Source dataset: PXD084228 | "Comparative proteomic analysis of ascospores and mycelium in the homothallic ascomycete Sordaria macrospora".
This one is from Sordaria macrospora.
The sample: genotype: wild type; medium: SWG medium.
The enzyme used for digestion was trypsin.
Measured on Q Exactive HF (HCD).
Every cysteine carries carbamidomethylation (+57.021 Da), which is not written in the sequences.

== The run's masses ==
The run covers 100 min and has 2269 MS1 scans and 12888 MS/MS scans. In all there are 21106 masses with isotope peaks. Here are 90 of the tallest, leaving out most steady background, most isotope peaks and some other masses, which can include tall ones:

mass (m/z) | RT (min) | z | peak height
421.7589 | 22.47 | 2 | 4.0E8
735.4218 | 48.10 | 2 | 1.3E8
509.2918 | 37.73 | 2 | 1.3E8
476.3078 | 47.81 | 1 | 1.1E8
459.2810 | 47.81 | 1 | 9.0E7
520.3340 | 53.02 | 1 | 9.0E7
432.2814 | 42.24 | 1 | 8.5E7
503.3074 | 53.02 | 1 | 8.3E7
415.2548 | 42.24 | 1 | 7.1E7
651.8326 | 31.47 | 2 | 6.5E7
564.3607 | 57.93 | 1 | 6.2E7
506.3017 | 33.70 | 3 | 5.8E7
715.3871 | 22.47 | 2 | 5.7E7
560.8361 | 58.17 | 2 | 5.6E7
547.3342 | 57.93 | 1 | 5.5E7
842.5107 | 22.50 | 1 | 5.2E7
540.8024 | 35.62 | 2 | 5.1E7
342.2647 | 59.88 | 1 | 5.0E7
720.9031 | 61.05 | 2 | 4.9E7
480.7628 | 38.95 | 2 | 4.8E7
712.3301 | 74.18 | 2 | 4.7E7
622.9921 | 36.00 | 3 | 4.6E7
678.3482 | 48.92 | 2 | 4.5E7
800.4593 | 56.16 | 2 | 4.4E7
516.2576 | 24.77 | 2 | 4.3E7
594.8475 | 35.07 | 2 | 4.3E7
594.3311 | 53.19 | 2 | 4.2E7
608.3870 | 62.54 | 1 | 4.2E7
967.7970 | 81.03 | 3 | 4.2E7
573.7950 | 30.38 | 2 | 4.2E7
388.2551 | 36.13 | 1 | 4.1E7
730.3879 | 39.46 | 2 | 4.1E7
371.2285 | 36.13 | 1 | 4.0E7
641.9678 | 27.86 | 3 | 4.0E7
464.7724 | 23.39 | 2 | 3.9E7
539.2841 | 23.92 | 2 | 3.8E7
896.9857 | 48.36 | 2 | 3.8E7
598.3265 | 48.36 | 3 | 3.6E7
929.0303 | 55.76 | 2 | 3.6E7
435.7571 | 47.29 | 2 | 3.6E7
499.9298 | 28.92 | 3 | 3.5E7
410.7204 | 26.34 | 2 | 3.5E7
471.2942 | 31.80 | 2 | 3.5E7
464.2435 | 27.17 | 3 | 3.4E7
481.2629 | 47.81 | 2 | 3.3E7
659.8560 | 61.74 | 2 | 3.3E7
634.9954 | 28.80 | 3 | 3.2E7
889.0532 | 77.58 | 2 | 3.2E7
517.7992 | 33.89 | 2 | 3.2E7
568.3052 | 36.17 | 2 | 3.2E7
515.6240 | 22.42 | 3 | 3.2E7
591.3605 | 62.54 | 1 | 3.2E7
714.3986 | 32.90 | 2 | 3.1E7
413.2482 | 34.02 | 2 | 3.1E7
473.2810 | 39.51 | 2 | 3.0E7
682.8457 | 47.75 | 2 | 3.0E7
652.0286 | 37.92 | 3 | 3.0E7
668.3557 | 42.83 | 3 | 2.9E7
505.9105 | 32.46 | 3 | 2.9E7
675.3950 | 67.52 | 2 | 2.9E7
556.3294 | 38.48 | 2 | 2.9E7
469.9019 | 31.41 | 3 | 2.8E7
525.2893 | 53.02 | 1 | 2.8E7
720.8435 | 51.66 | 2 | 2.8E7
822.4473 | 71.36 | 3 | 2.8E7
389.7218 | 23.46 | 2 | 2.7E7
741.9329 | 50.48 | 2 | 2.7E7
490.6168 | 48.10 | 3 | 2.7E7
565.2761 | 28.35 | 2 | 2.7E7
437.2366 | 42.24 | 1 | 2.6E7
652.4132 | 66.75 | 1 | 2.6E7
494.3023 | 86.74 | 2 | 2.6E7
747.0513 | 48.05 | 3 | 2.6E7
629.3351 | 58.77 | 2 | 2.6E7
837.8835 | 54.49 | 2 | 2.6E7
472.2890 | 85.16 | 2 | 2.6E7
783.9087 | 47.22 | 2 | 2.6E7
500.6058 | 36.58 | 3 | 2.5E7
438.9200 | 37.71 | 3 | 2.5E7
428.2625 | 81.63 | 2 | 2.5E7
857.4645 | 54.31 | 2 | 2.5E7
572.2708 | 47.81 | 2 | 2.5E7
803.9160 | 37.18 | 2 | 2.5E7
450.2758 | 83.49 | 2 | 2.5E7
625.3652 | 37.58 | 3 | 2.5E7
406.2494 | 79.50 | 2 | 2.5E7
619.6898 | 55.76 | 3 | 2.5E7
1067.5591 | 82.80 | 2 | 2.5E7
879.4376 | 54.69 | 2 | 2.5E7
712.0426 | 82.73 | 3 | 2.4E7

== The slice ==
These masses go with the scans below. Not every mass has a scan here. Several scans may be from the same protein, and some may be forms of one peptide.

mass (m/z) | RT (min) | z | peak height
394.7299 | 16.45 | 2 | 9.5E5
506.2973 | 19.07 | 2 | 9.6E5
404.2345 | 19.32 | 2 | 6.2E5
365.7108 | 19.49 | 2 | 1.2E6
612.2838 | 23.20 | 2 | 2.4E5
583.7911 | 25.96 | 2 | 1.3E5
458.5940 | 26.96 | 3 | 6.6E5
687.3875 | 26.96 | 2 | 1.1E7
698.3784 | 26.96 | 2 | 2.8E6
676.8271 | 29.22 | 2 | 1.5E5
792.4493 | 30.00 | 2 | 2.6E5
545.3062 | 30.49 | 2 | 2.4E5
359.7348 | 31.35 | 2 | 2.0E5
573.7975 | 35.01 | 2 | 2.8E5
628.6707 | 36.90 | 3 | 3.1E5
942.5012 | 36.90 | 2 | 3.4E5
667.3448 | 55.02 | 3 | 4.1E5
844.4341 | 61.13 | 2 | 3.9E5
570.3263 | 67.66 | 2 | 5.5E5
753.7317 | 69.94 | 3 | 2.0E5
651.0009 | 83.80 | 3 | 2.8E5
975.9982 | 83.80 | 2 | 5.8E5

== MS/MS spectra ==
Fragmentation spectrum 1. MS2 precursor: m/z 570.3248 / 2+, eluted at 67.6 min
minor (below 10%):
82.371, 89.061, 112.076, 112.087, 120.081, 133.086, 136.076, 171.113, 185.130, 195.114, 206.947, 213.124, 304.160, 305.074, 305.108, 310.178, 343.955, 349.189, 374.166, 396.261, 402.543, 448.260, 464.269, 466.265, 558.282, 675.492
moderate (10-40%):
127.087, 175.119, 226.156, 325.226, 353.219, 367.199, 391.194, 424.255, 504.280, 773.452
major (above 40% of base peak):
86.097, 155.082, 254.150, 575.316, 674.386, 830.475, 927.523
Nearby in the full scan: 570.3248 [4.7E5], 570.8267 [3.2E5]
Possible sequences: {"(fo)-ALPGVVALSER": "85%"}
Ions assigned: imm L/I (86.097), imm R-NH3 (112.087), internal-PG-CO (127.087), internal-PG (155.082), internal-VA (171.113), y(1) (175.119), a(2) (185.130), b(2)-H2O (195.114), b(2) (213.124), internal-PGV (254.150), y(2) (304.160), b(3) (310.178), b(4)-H2O (349.189), internal-PGVV (353.219), b(4) (367.199), y(3)-NH3 (374.166), y(3) (391.194), internal-PGVVA (424.255), b(5)-H2O (448.260), y(9)++ (464.269), b(5) (466.265), y(4) (504.280), y(5)-NH3 (558.282), y(5) (575.316), y(6) (674.386), y(7) (773.452), y(8) (830.475), y(9) (927.523)

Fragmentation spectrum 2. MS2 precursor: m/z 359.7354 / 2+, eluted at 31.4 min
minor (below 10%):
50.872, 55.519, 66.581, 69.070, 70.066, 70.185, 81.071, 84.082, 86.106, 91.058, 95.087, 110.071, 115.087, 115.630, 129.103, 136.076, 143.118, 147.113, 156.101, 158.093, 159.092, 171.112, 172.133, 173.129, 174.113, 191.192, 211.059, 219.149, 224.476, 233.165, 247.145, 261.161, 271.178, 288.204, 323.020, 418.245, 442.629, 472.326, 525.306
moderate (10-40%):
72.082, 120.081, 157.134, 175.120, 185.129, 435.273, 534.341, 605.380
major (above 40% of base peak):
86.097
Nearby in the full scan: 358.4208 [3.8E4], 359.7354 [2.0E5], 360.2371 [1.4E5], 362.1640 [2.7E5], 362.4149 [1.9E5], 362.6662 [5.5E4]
Possible sequences: not identified

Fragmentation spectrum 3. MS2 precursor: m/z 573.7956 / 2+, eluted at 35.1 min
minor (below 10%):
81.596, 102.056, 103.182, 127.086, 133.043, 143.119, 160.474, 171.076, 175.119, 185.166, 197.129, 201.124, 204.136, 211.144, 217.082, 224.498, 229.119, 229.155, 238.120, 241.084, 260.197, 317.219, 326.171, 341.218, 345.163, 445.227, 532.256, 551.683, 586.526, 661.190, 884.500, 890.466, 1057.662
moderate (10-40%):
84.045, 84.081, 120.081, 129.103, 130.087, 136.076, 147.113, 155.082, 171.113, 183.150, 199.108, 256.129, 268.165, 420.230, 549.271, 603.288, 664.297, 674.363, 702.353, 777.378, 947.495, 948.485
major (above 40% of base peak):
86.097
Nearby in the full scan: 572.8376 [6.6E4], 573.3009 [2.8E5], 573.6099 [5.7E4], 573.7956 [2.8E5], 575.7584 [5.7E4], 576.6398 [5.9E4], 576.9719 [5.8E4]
Possible sequences: {"TPGLLDECLK isolated at M+1": "99%"}
Ions assigned: imm E-H2O (84.045), imm K-NH3 (84.081), imm L/I (86.097), imm E (102.056), internal-PG-CO (127.086), y(1)-H2O (129.103), y(1)-NH3 (130.087), imm C(cam) (133.043), y(1) (147.113), internal-PG (155.082), a(2) (171.113), b(2) (199.108), internal-LD-CO (201.124), internal-LD (229.119), b(3)-H2O (238.120), b(3) (256.129), y(2) (260.197), internal-PGL (268.165), y(3) (420.230), y(4) (549.271), y(5) (664.297), y(6) (777.378), y(7) (890.466), y(8) (947.495)

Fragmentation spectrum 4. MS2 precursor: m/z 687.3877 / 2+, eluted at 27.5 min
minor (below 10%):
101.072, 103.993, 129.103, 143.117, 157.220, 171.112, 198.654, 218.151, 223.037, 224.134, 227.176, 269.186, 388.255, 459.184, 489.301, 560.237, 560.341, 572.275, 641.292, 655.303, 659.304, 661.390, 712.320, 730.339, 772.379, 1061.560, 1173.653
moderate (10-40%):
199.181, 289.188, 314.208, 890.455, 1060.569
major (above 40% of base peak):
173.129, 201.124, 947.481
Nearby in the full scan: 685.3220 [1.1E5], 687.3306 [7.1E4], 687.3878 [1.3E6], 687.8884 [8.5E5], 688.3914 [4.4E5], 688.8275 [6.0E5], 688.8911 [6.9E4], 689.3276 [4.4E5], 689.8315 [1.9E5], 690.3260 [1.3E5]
Possible sequences: {"TVIIGGGDTATVAAK": "99%"}
Ions assigned: y(1)-H2O (129.103), internal-IG-CO (143.117), internal-IG (171.112), a(2) (173.129), internal-II-CO (199.181), b(2) (201.124), y(2) (218.151), internal-II (227.176), y(3) (289.188), b(3) (314.208), y(4) (388.255), y(5) (489.301), y(6) (560.341), y(7) (661.390), y(10) (890.455), y(11) (947.481), y(12) (1060.569), y(13) (1173.653)

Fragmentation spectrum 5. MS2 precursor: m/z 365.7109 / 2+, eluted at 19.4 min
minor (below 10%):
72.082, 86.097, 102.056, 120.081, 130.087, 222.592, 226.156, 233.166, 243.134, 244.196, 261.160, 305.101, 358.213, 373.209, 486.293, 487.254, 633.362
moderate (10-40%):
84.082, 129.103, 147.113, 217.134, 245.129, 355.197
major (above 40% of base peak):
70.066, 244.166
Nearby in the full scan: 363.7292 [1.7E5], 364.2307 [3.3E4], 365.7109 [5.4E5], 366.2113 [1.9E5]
Possible sequences: {"GTKAEPK": "60%"}
Ions assigned: imm P (70.066), imm K-NH3 (84.082), imm E (102.056), y(1)-H2O (129.103), y(1)-NH3 (130.087), y(1) (147.113), y(2)-H2O (226.156), y(2) (244.166), y(3)-H2O (355.197), b(4) (358.213), y(3) (373.209), b(5) (487.254)

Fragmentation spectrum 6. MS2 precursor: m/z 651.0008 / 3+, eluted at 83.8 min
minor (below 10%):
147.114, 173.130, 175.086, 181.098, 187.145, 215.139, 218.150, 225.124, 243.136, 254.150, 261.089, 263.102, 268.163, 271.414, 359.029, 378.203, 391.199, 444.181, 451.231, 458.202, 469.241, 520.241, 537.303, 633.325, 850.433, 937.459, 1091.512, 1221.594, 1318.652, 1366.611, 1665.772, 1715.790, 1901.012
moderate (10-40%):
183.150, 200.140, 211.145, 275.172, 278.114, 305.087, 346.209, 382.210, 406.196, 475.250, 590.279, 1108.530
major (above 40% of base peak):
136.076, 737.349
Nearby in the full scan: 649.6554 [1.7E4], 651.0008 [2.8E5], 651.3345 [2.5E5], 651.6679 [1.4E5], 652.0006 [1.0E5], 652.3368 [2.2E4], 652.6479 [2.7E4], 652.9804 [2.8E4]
Possible sequences: {"(fo)-TLYNIPIGNSLFDEAGAK": "85%"}
Ions assigned: imm Y (136.076), y(1) (147.114), internal-IP-CO (183.150), y(2)-H2O (200.140), internal-IP (211.145), a(2) (215.139), y(2) (218.150), b(2)-H2O (225.124), b(2) (243.136), internal-FD (263.102), y(3) (275.172), internal-YN (278.114), y(4) (346.209), a(3) (378.203), internal-PIGN (382.210), internal-LYN (391.199), b(3) (406.196), y(9)++ (469.241), y(5) (475.250), b(4) (520.241), y(6) (590.279), b(5) (633.325), y(7) (737.349), y(8) (850.433), y(9) (937.459), y(11)-NH3 (1091.512), y(11) (1108.530), y(13) (1318.652)

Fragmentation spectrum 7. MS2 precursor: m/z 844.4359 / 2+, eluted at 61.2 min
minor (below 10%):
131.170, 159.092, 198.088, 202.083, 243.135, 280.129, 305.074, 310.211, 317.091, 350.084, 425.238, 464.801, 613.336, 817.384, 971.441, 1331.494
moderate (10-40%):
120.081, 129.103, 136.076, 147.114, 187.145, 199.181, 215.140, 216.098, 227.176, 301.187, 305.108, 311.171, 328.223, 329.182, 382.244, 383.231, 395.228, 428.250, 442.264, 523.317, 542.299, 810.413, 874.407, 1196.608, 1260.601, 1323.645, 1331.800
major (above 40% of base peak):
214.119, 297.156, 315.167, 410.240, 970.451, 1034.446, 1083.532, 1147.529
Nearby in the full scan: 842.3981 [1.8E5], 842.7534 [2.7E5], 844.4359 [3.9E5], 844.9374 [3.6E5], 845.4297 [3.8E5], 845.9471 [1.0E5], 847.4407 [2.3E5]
Possible sequences: {"VNTLIICGGM(ox)AFTFK": "99%"}
Ions assigned: imm F (120.081), y(1)-H2O (129.103), y(1) (147.114), internal-TL-CO (187.145), internal-NT-H2O (198.088), internal-LI-CO (199.181), b(2) (214.119), internal-TL (215.140), internal-NT (216.098), internal-LI (227.176), b(3)-H2O (297.156), internal-TLI-H2O (310.211), internal-NTL-H2O (311.171), b(3) (315.167), internal-TLI (328.223), internal-NTL (329.182), y(3) (395.228), b(4)-H2O (410.240), b(4) (428.250), internal-NTLI (442.264), b(5)-H2O (523.317), y(4) (542.299), y(5) (613.336), y(8)-CH4SO (810.413), y(7) (817.384), y(8) (874.407), y(9)-CH4SO (970.451), y(9) (1034.446), y(10)-CH4SO (1083.532), y(10) (1147.529), y(11)-CH4SO (1196.608), y(11) (1260.601)

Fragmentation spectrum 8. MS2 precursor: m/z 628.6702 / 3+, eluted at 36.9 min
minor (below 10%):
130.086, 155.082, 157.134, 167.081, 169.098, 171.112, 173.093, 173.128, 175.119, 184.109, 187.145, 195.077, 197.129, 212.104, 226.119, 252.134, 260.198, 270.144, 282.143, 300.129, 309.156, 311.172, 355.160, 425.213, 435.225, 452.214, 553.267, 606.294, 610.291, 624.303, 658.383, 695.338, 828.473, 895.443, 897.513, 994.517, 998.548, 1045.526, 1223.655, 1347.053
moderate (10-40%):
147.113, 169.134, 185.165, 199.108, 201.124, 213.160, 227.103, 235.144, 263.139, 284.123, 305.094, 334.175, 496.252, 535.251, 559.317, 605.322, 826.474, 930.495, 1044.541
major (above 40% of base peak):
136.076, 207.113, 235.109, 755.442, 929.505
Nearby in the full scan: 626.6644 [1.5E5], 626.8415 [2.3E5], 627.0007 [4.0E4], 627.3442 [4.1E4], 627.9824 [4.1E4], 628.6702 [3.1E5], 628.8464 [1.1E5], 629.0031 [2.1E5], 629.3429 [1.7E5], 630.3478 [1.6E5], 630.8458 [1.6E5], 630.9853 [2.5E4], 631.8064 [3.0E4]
Possible sequences: {"AYVTPEGPATAAPVNNALK": "99%"}
Ions assigned: y(1)-NH3 (130.086), imm Y (136.076), y(1) (147.113), internal-GP (155.082), internal-PA (169.098), internal-PV-CO (169.134), internal-TP-CO (171.112), internal-AT (173.093), internal-VT-CO (173.128), internal-PV (197.129), internal-TP (199.108), internal-VT (201.124), a(2) (207.113), internal-GPA (226.119), internal-PE (227.103), b(2) (235.109), internal-YV-CO (235.144), internal-PAT-H2O (252.134), y(2) (260.198), internal-YV (263.139), internal-PAT (270.144), internal-PEG (284.123), internal-NNA (300.129), internal-PVN (311.172), b(3) (334.175), internal-EGPA (355.160), internal-PVNN (425.213), b(4) (435.225), internal-PEGPA (452.214), internal-PVNNA (496.252), y(5) (559.317), y(6) (658.383), y(7) (755.442), y(8) (826.474), y(9) (897.513), y(10) (998.548), y(13) (1223.655)

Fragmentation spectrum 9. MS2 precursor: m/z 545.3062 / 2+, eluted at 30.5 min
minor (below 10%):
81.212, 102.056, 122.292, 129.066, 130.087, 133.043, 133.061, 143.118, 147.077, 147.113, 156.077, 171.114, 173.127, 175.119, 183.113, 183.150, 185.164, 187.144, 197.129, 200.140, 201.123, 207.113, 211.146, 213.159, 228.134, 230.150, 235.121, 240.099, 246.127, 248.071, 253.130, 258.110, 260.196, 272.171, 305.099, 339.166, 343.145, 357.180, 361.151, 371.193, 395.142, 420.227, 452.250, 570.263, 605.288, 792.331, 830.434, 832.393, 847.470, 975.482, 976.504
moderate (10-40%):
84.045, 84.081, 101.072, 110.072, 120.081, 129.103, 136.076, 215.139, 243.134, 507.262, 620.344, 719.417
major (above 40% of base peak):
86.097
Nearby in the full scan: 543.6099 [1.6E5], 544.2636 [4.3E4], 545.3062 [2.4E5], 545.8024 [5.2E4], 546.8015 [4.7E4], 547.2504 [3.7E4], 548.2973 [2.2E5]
Possible sequences: {"IEQVLSCLK": "99%"}
Ions assigned: imm E-H2O (84.045), imm K-NH3 (84.081), imm L/I (86.097), imm Q (101.072), imm E (102.056), y(1)-H2O (129.103), y(1)-NH3 (130.087), imm C(cam) (133.043), y(1) (147.113), internal-LS-CO (173.127), internal-LS-H2O (183.113), internal-VL-CO (185.164), internal-QV-CO (200.140), internal-LS (201.123), internal-VL (213.159), a(2) (215.139), internal-QV (228.134), internal-EQ-H2O (240.099), b(2) (243.134), internal-SC (248.071), internal-EQ (258.110), y(2) (260.196), internal-LSC-H2O (343.145), internal-LSC (361.151), b(3) (371.193), y(3) (420.227), b(4)-H2O (452.250), y(4) (507.262), y(5) (620.344), y(6) (719.417), y(7)-NH3 (830.434), y(7) (847.470), y(8) (976.504)

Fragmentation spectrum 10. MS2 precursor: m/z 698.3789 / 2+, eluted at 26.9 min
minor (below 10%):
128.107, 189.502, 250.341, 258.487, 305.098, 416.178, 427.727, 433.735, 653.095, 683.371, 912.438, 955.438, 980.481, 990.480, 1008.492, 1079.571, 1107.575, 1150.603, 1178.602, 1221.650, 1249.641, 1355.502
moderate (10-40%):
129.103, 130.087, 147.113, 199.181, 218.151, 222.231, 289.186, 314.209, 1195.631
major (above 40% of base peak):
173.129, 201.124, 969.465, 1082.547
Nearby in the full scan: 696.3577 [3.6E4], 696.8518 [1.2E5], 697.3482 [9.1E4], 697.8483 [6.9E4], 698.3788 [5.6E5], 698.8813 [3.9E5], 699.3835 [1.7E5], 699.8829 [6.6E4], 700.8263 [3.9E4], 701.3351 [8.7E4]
Compared with scan 4, this peptide measures about 21.98 Da heavier. Shared peaks include that scan's b(2), b(3), y(2) and y(3). Moved by the same mass: that scan's y(10) to 912.438, y(11) to 969.465, y(12) to 1082.547, y(13) to 1195.631.
Possible sequences: {"TVIIGGGDTATVAAK with a sodium ion in place of a proton (+21.982 Da) (unlocalised)": "90%"}
Ions assigned: y(1)-H2O (129.103), y(1)-NH3 (130.087), y(1) (147.113), a(2) (173.129), b(2) (201.124), y(2) (218.151), y(3) (289.186), b(3) (314.209), y(10) (912.438), y(11) (969.465), b(11)-H2O (990.480), b(11) (1008.492), a(12) (1079.571), y(12) (1082.547), b(12) (1107.575), a(13) (1150.603), b(13) (1178.602), y(13) (1195.631), a(14) (1221.650), b(14) (1249.641)

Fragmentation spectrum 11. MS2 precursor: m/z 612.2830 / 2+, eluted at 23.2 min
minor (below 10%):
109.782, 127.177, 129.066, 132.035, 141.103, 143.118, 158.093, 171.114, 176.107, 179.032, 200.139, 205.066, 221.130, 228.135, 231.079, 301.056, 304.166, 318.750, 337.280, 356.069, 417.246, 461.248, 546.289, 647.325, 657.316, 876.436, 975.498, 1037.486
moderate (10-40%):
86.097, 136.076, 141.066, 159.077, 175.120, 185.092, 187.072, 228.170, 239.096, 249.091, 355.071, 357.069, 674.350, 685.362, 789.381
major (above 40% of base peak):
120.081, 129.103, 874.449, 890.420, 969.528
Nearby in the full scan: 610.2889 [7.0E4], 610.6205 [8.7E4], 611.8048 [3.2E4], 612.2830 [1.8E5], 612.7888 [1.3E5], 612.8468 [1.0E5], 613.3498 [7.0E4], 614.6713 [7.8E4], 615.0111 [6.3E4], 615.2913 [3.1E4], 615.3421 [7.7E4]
Possible sequences: {"GEFTDQELER": "99%"}
Ions assigned: imm L/I (86.097), imm F (120.081), y(1)-NH3 (158.093), a(2) (159.077), y(1) (175.120), b(2) (187.072), y(2) (304.166), y(3) (417.246), y(4) (546.289), y(5)-NH3 (657.316), y(5) (674.350), y(6) (789.381), y(7) (890.420), y(8) (1037.486)

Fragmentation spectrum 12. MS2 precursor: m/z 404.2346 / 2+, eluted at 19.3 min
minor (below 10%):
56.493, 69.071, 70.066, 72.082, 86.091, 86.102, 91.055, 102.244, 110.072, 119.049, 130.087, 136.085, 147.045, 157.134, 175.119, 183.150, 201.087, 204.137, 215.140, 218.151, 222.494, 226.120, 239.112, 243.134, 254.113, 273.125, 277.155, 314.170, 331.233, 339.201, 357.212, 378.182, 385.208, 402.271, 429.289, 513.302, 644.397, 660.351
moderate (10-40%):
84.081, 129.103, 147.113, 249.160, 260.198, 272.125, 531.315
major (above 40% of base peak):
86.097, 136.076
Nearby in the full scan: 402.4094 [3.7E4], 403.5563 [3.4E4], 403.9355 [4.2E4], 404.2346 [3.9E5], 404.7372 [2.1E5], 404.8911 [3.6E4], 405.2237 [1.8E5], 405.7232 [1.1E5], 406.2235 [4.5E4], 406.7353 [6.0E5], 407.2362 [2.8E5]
Possible sequences: {"YIEAAIK": "99%"}
Ions assigned: imm K-NH3 (84.081), imm L/I (86.097), y(1)-H2O (129.103), y(1)-NH3 (130.087), imm Y (136.076), y(1) (147.113), internal-EA (201.087), internal-IE-CO (215.140), internal-IE (243.134), a(2) (249.160), internal-EAA-H2O (254.113), y(2) (260.198), internal-EAA (272.125), b(2) (277.155), internal-IEA (314.170), y(3) (331.233), internal-IEAA (385.208), y(4) (402.271), y(5)-H2O (513.302), y(5) (531.315), y(6) (644.397)

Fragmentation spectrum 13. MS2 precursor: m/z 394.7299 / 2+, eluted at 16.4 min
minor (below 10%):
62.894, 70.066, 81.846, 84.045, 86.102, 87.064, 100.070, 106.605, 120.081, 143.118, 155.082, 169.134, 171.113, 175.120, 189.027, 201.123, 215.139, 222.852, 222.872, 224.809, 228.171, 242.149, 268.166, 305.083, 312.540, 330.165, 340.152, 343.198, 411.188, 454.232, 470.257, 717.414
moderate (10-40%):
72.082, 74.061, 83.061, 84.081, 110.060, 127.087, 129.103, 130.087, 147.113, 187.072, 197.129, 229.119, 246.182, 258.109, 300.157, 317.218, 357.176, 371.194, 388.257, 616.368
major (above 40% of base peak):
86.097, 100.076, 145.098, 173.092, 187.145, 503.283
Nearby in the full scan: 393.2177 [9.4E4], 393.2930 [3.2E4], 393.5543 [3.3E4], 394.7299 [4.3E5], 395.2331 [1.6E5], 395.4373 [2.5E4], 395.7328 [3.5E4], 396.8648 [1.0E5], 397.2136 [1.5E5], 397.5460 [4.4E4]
Possible sequences: {"ATLDAAVK": "99%"}
Ions assigned: imm V (72.082), imm T (74.061), imm K-NH3 (84.081), imm L/I (86.097), y(1)-H2O (129.103), y(1)-NH3 (130.087), internal-AV-CO (143.118), a(2) (145.098), y(1) (147.113), b(2)-H2O (155.082), internal-AV (171.113), b(2) (173.092), internal-DA (187.072), internal-TL-CO (187.145), internal-TL-H2O (197.129), internal-LD-CO (201.123), internal-TL (215.139), y(2)-H2O (228.171), internal-LD (229.119), internal-AAV (242.149), y(2) (246.182), internal-DAA (258.109), b(3)-H2O (268.166), internal-LDA (300.157), y(3) (317.218), internal-TLD (330.165), internal-DAAV (357.176), internal-LDAA (371.194), y(4) (388.257), b(5)-H2O (454.232), y(5) (503.283), y(6) (616.368), y(7) (717.414)

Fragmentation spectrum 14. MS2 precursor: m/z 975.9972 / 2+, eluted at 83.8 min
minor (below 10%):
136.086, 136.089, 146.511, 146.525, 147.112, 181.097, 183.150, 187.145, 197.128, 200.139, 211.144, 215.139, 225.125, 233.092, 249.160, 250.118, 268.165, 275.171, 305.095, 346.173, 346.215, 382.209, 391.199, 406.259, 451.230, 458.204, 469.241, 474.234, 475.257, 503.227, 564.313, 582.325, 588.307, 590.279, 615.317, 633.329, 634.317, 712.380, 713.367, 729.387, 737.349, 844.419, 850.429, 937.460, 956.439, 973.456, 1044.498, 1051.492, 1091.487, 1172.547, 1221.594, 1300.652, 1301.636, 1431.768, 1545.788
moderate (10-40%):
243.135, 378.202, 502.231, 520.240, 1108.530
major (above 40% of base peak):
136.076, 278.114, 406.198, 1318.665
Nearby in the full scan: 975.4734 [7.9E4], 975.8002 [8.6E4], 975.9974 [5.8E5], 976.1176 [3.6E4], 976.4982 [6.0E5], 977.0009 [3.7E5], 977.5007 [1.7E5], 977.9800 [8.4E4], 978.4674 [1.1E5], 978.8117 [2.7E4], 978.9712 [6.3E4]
Same neutral mass as scan 6, in a different charge state and at about the same time. The peaks in common include scan 6's y(5), y(6), y(7), y(8), y(9), y(9)++, y(11) and y(13).
Possible sequences: {"(fo)-TLYNIPIGNSLFDEAGAK": "90%"}
Ions assigned: imm Y (136.076), y(1) (147.112), internal-IP-CO (183.150), y(2)-H2O (200.139), internal-IP (211.144), a(2) (215.139), b(2)-H2O (225.125), b(2) (243.135), internal-YN-CO (250.118), internal-PIG (268.165), y(3) (275.171), internal-YN (278.114), y(4) (346.215), a(3) (378.202), internal-PIGN (382.209), internal-LYN (391.199), b(3) (406.198), y(9)++ (469.241), y(5) (475.257), b(4)-H2O (502.231), b(4) (520.240), internal-PIGNSL (582.325), y(6) (590.279), b(5)-H2O (615.317), b(5) (633.329), b(6)-H2O (712.380), y(7) (737.349), y(8) (850.429), y(9) (937.460), y(10) (1051.492), y(11)-NH3 (1091.487), y(11) (1108.530), y(12) (1221.594), y(13)-H2O (1300.652), y(13)-NH3 (1301.636), y(13) (1318.665), y(14) (1431.768), y(15) (1545.788)

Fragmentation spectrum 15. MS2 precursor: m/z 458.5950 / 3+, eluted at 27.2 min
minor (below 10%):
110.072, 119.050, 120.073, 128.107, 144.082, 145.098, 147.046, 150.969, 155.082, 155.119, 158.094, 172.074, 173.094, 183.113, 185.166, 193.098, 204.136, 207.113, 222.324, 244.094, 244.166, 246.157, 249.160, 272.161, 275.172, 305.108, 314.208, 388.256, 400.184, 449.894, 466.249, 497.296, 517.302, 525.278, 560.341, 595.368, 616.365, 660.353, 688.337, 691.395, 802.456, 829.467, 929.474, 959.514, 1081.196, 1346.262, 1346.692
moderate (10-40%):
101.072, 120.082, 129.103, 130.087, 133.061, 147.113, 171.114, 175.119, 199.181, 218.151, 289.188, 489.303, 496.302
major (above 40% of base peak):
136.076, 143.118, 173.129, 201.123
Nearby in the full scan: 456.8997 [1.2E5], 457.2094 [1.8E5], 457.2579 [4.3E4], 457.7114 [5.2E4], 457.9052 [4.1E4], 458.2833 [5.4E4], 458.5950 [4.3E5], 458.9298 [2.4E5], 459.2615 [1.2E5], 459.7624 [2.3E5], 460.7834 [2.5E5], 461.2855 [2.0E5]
Same neutral mass as scan 4, in a different charge state and at about the same time. Recurring here: that scan's b(2), b(3), y(2), y(3), y(4), y(5) and y(6).
Possible sequences: {"TVIIGGGDTATVAAK": "99%"}
Ions assigned: y(1)-H2O (129.103), y(1)-NH3 (130.087), y(3)++ (145.098), y(1) (147.113), internal-GGG (172.074), a(2) (173.129), b(2)-H2O (183.113), b(2) (201.123), y(2) (218.151), y(3)-NH3 (272.161), y(3) (289.188), b(3) (314.208), y(4) (388.256), y(5) (489.303), y(6) (560.341), y(11)-H2O (929.474)

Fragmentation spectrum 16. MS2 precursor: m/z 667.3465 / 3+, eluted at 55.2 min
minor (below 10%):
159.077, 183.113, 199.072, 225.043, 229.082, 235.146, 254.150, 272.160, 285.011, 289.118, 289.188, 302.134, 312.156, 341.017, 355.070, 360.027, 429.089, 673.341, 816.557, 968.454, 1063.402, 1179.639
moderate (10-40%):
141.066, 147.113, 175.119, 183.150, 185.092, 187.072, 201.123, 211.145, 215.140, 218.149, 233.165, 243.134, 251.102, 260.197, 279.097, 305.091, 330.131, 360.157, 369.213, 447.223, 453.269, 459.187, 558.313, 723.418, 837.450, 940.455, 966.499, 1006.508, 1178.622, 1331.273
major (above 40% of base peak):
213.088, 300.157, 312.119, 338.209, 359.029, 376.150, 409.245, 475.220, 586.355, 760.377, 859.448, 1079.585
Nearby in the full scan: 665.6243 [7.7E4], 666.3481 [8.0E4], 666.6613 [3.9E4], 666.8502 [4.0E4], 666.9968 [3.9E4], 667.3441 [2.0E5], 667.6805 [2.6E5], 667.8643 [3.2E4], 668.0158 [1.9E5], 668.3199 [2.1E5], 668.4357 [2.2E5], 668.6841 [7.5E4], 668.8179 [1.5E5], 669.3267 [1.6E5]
Possible sequences: {"ADIFPDYVLENHPSLAAK": "99%"}
Ions assigned: y(1) (147.113), a(2) (159.077), b(2) (187.072), y(2)-NH3 (201.123), y(2) (218.149), a(3) (272.160), y(3) (289.188), b(3) (300.157), internal-FPD (360.157), internal-PSLA (369.213), internal-PDY (376.150), b(4) (447.223), internal-PDYV (475.220), y(6) (586.355), y(7) (723.418), y(8) (837.450), y(9) (966.499), y(10) (1079.585)

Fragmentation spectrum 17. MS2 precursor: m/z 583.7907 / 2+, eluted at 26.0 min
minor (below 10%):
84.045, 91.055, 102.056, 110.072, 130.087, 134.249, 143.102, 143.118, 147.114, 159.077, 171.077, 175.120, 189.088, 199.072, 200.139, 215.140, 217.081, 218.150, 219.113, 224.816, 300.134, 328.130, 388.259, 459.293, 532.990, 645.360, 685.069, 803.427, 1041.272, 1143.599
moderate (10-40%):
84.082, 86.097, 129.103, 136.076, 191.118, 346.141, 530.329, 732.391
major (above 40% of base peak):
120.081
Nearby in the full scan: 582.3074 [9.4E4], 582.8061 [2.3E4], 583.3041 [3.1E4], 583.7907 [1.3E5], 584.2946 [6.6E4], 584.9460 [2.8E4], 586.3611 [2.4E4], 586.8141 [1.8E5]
Possible sequences: {"ESFASN(deam)AAGLAK": "99%"}
Ions assigned: imm E-H2O (84.045), imm K-NH3 (84.082), imm L/I (86.097), a(1) (102.056), imm F (120.081), y(1)-H2O (129.103), y(1)-NH3 (130.087), y(1) (147.114), internal-AS (159.077), a(2) (189.088), internal-FA-CO (191.118), b(2)-H2O (199.072), y(2)-H2O (200.139), b(2) (217.081), y(2) (218.150), internal-FA (219.113), b(3)-H2O (346.141), y(4) (388.259), y(5) (459.293), y(6) (530.329), y(7) (645.360), y(8) (732.391), y(9) (803.427)

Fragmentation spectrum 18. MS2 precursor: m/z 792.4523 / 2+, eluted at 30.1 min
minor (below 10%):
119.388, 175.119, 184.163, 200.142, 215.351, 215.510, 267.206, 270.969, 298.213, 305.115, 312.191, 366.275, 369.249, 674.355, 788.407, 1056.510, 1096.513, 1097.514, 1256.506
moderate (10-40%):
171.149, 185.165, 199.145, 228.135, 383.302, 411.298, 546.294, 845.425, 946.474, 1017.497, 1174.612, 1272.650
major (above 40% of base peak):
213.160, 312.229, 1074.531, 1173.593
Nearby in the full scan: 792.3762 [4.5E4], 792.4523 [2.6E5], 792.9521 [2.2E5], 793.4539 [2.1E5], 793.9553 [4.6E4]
Possible sequences: {"LVVVVGATGNQGGSVAR": "99%"}
Ions assigned: internal-VV-CO (171.149), y(1) (175.119), a(2) (185.165), internal-VV (199.145), b(2) (213.160), internal-VGA (228.135), internal-VVV (298.213), b(3) (312.229), a(4) (383.302), b(4) (411.298), y(6) (546.294), y(7) (674.355), y(8) (788.407), y(9) (845.425), y(10) (946.474), y(11) (1017.497), y(12)-H2O (1056.510), y(12) (1074.531), y(13) (1173.593), y(14) (1272.650)

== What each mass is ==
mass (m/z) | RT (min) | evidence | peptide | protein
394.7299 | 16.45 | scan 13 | ATLDAAVK | Phosphoglycerate kinase (A0A8S8ZW14)
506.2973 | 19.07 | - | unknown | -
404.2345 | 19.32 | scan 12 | YIEAAIK | Glutamine synthetase (A0A8S8ZJC2)
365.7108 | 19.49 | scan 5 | GTKAEPK (uncertain) | LrgB-like protein (A0A8S8ZCB1), if the peptide is right
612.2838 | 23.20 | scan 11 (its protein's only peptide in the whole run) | GEFTDQELER | Alpha/beta hydrolase fold-3 domain-containing protein (A0A8S8ZWQ1) (rests on one peptide)
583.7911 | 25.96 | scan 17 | ESFASN(deam)AAGLAK | Glutamine synthetase (A0A8S8ZJC2)
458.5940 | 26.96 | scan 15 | TVIIGGGDTATVAAK | Phosphoglycerate kinase (A0A8S8ZW14)
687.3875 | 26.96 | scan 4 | TVIIGGGDTATVAAK | Phosphoglycerate kinase (A0A8S8ZW14)
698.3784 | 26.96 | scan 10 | TVIIGGGDTATVAAK and a sodium ion in place of a proton (+21.982 Da), position not fixed by the fragments | Phosphoglycerate kinase (A0A8S8ZW14)
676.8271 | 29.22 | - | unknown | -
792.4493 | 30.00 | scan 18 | LVVVVGATGNQGGSVAR | NmrA-like domain-containing protein (A0A8S8ZD97)
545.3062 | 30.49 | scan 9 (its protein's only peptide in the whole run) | IEQVLSCLK | prephenate dehydrogenase (NADP(+)) (A0A8S8ZX30) (rests on one peptide)
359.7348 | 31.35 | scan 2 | unknown | -
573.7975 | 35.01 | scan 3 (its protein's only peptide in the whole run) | TPGLLDECLK isolated at M+1 | prephenate dehydrogenase (NADP(+)) (A0A8S8ZX30) (rests on one peptide)
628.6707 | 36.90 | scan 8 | AYVTPEGPATAAPVNNALK | Uncharacterized protein (A0A8S8ZXA1)
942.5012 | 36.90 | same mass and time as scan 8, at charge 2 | AYVTPEGPATAAPVNNALK | Uncharacterized protein (A0A8S8ZXA1)
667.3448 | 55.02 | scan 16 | ADIFPDYVLENHPSLAAK | NmrA-like domain-containing protein (A0A8S8ZD97)
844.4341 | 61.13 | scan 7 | VNTLIICGGM(ox)AFTFK | Phosphoglycerate kinase (A0A8S8ZW14)
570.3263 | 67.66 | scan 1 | (fo)-ALPGVVALSER | Phosphoglycerate kinase (A0A8S8ZW14)
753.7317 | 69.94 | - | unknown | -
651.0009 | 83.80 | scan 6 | (fo)-TLYNIPIGNSLFDEAGAK | Phosphoglycerate kinase (A0A8S8ZW14)
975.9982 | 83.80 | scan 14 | (fo)-TLYNIPIGNSLFDEAGAK | Phosphoglycerate kinase (A0A8S8ZW14)

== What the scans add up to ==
- Scans 1, 4, 6, 7, 10, 13, 14 and 15: 5 peptides of Phosphoglycerate kinase (SMACR_03048, A0A8S8ZW14). These scans cover residues 231-245, 247-264, 354-361, 368-382 and 407-417 of its 418 residues.
- Scans 3 and 9: 2 peptides of prephenate dehydrogenase (NADP(+)) (SMACR_01902, A0A8S8ZX30). These scans cover residues 258-266 and 465-474 of its 544 residues.
- Scans 12 and 17: 2 peptides of Glutamine synthetase (SMACR_09041, A0A8S8ZJC2). These scans cover residues 6-17 and 272-278 of its 368 residues.
- Scans 16 and 18: 2 peptides of NmrA-like domain-containing protein (SMACR_07463, A0A8S8ZD97). These scans cover residues 7-23 and 159-176 of its 343 residues.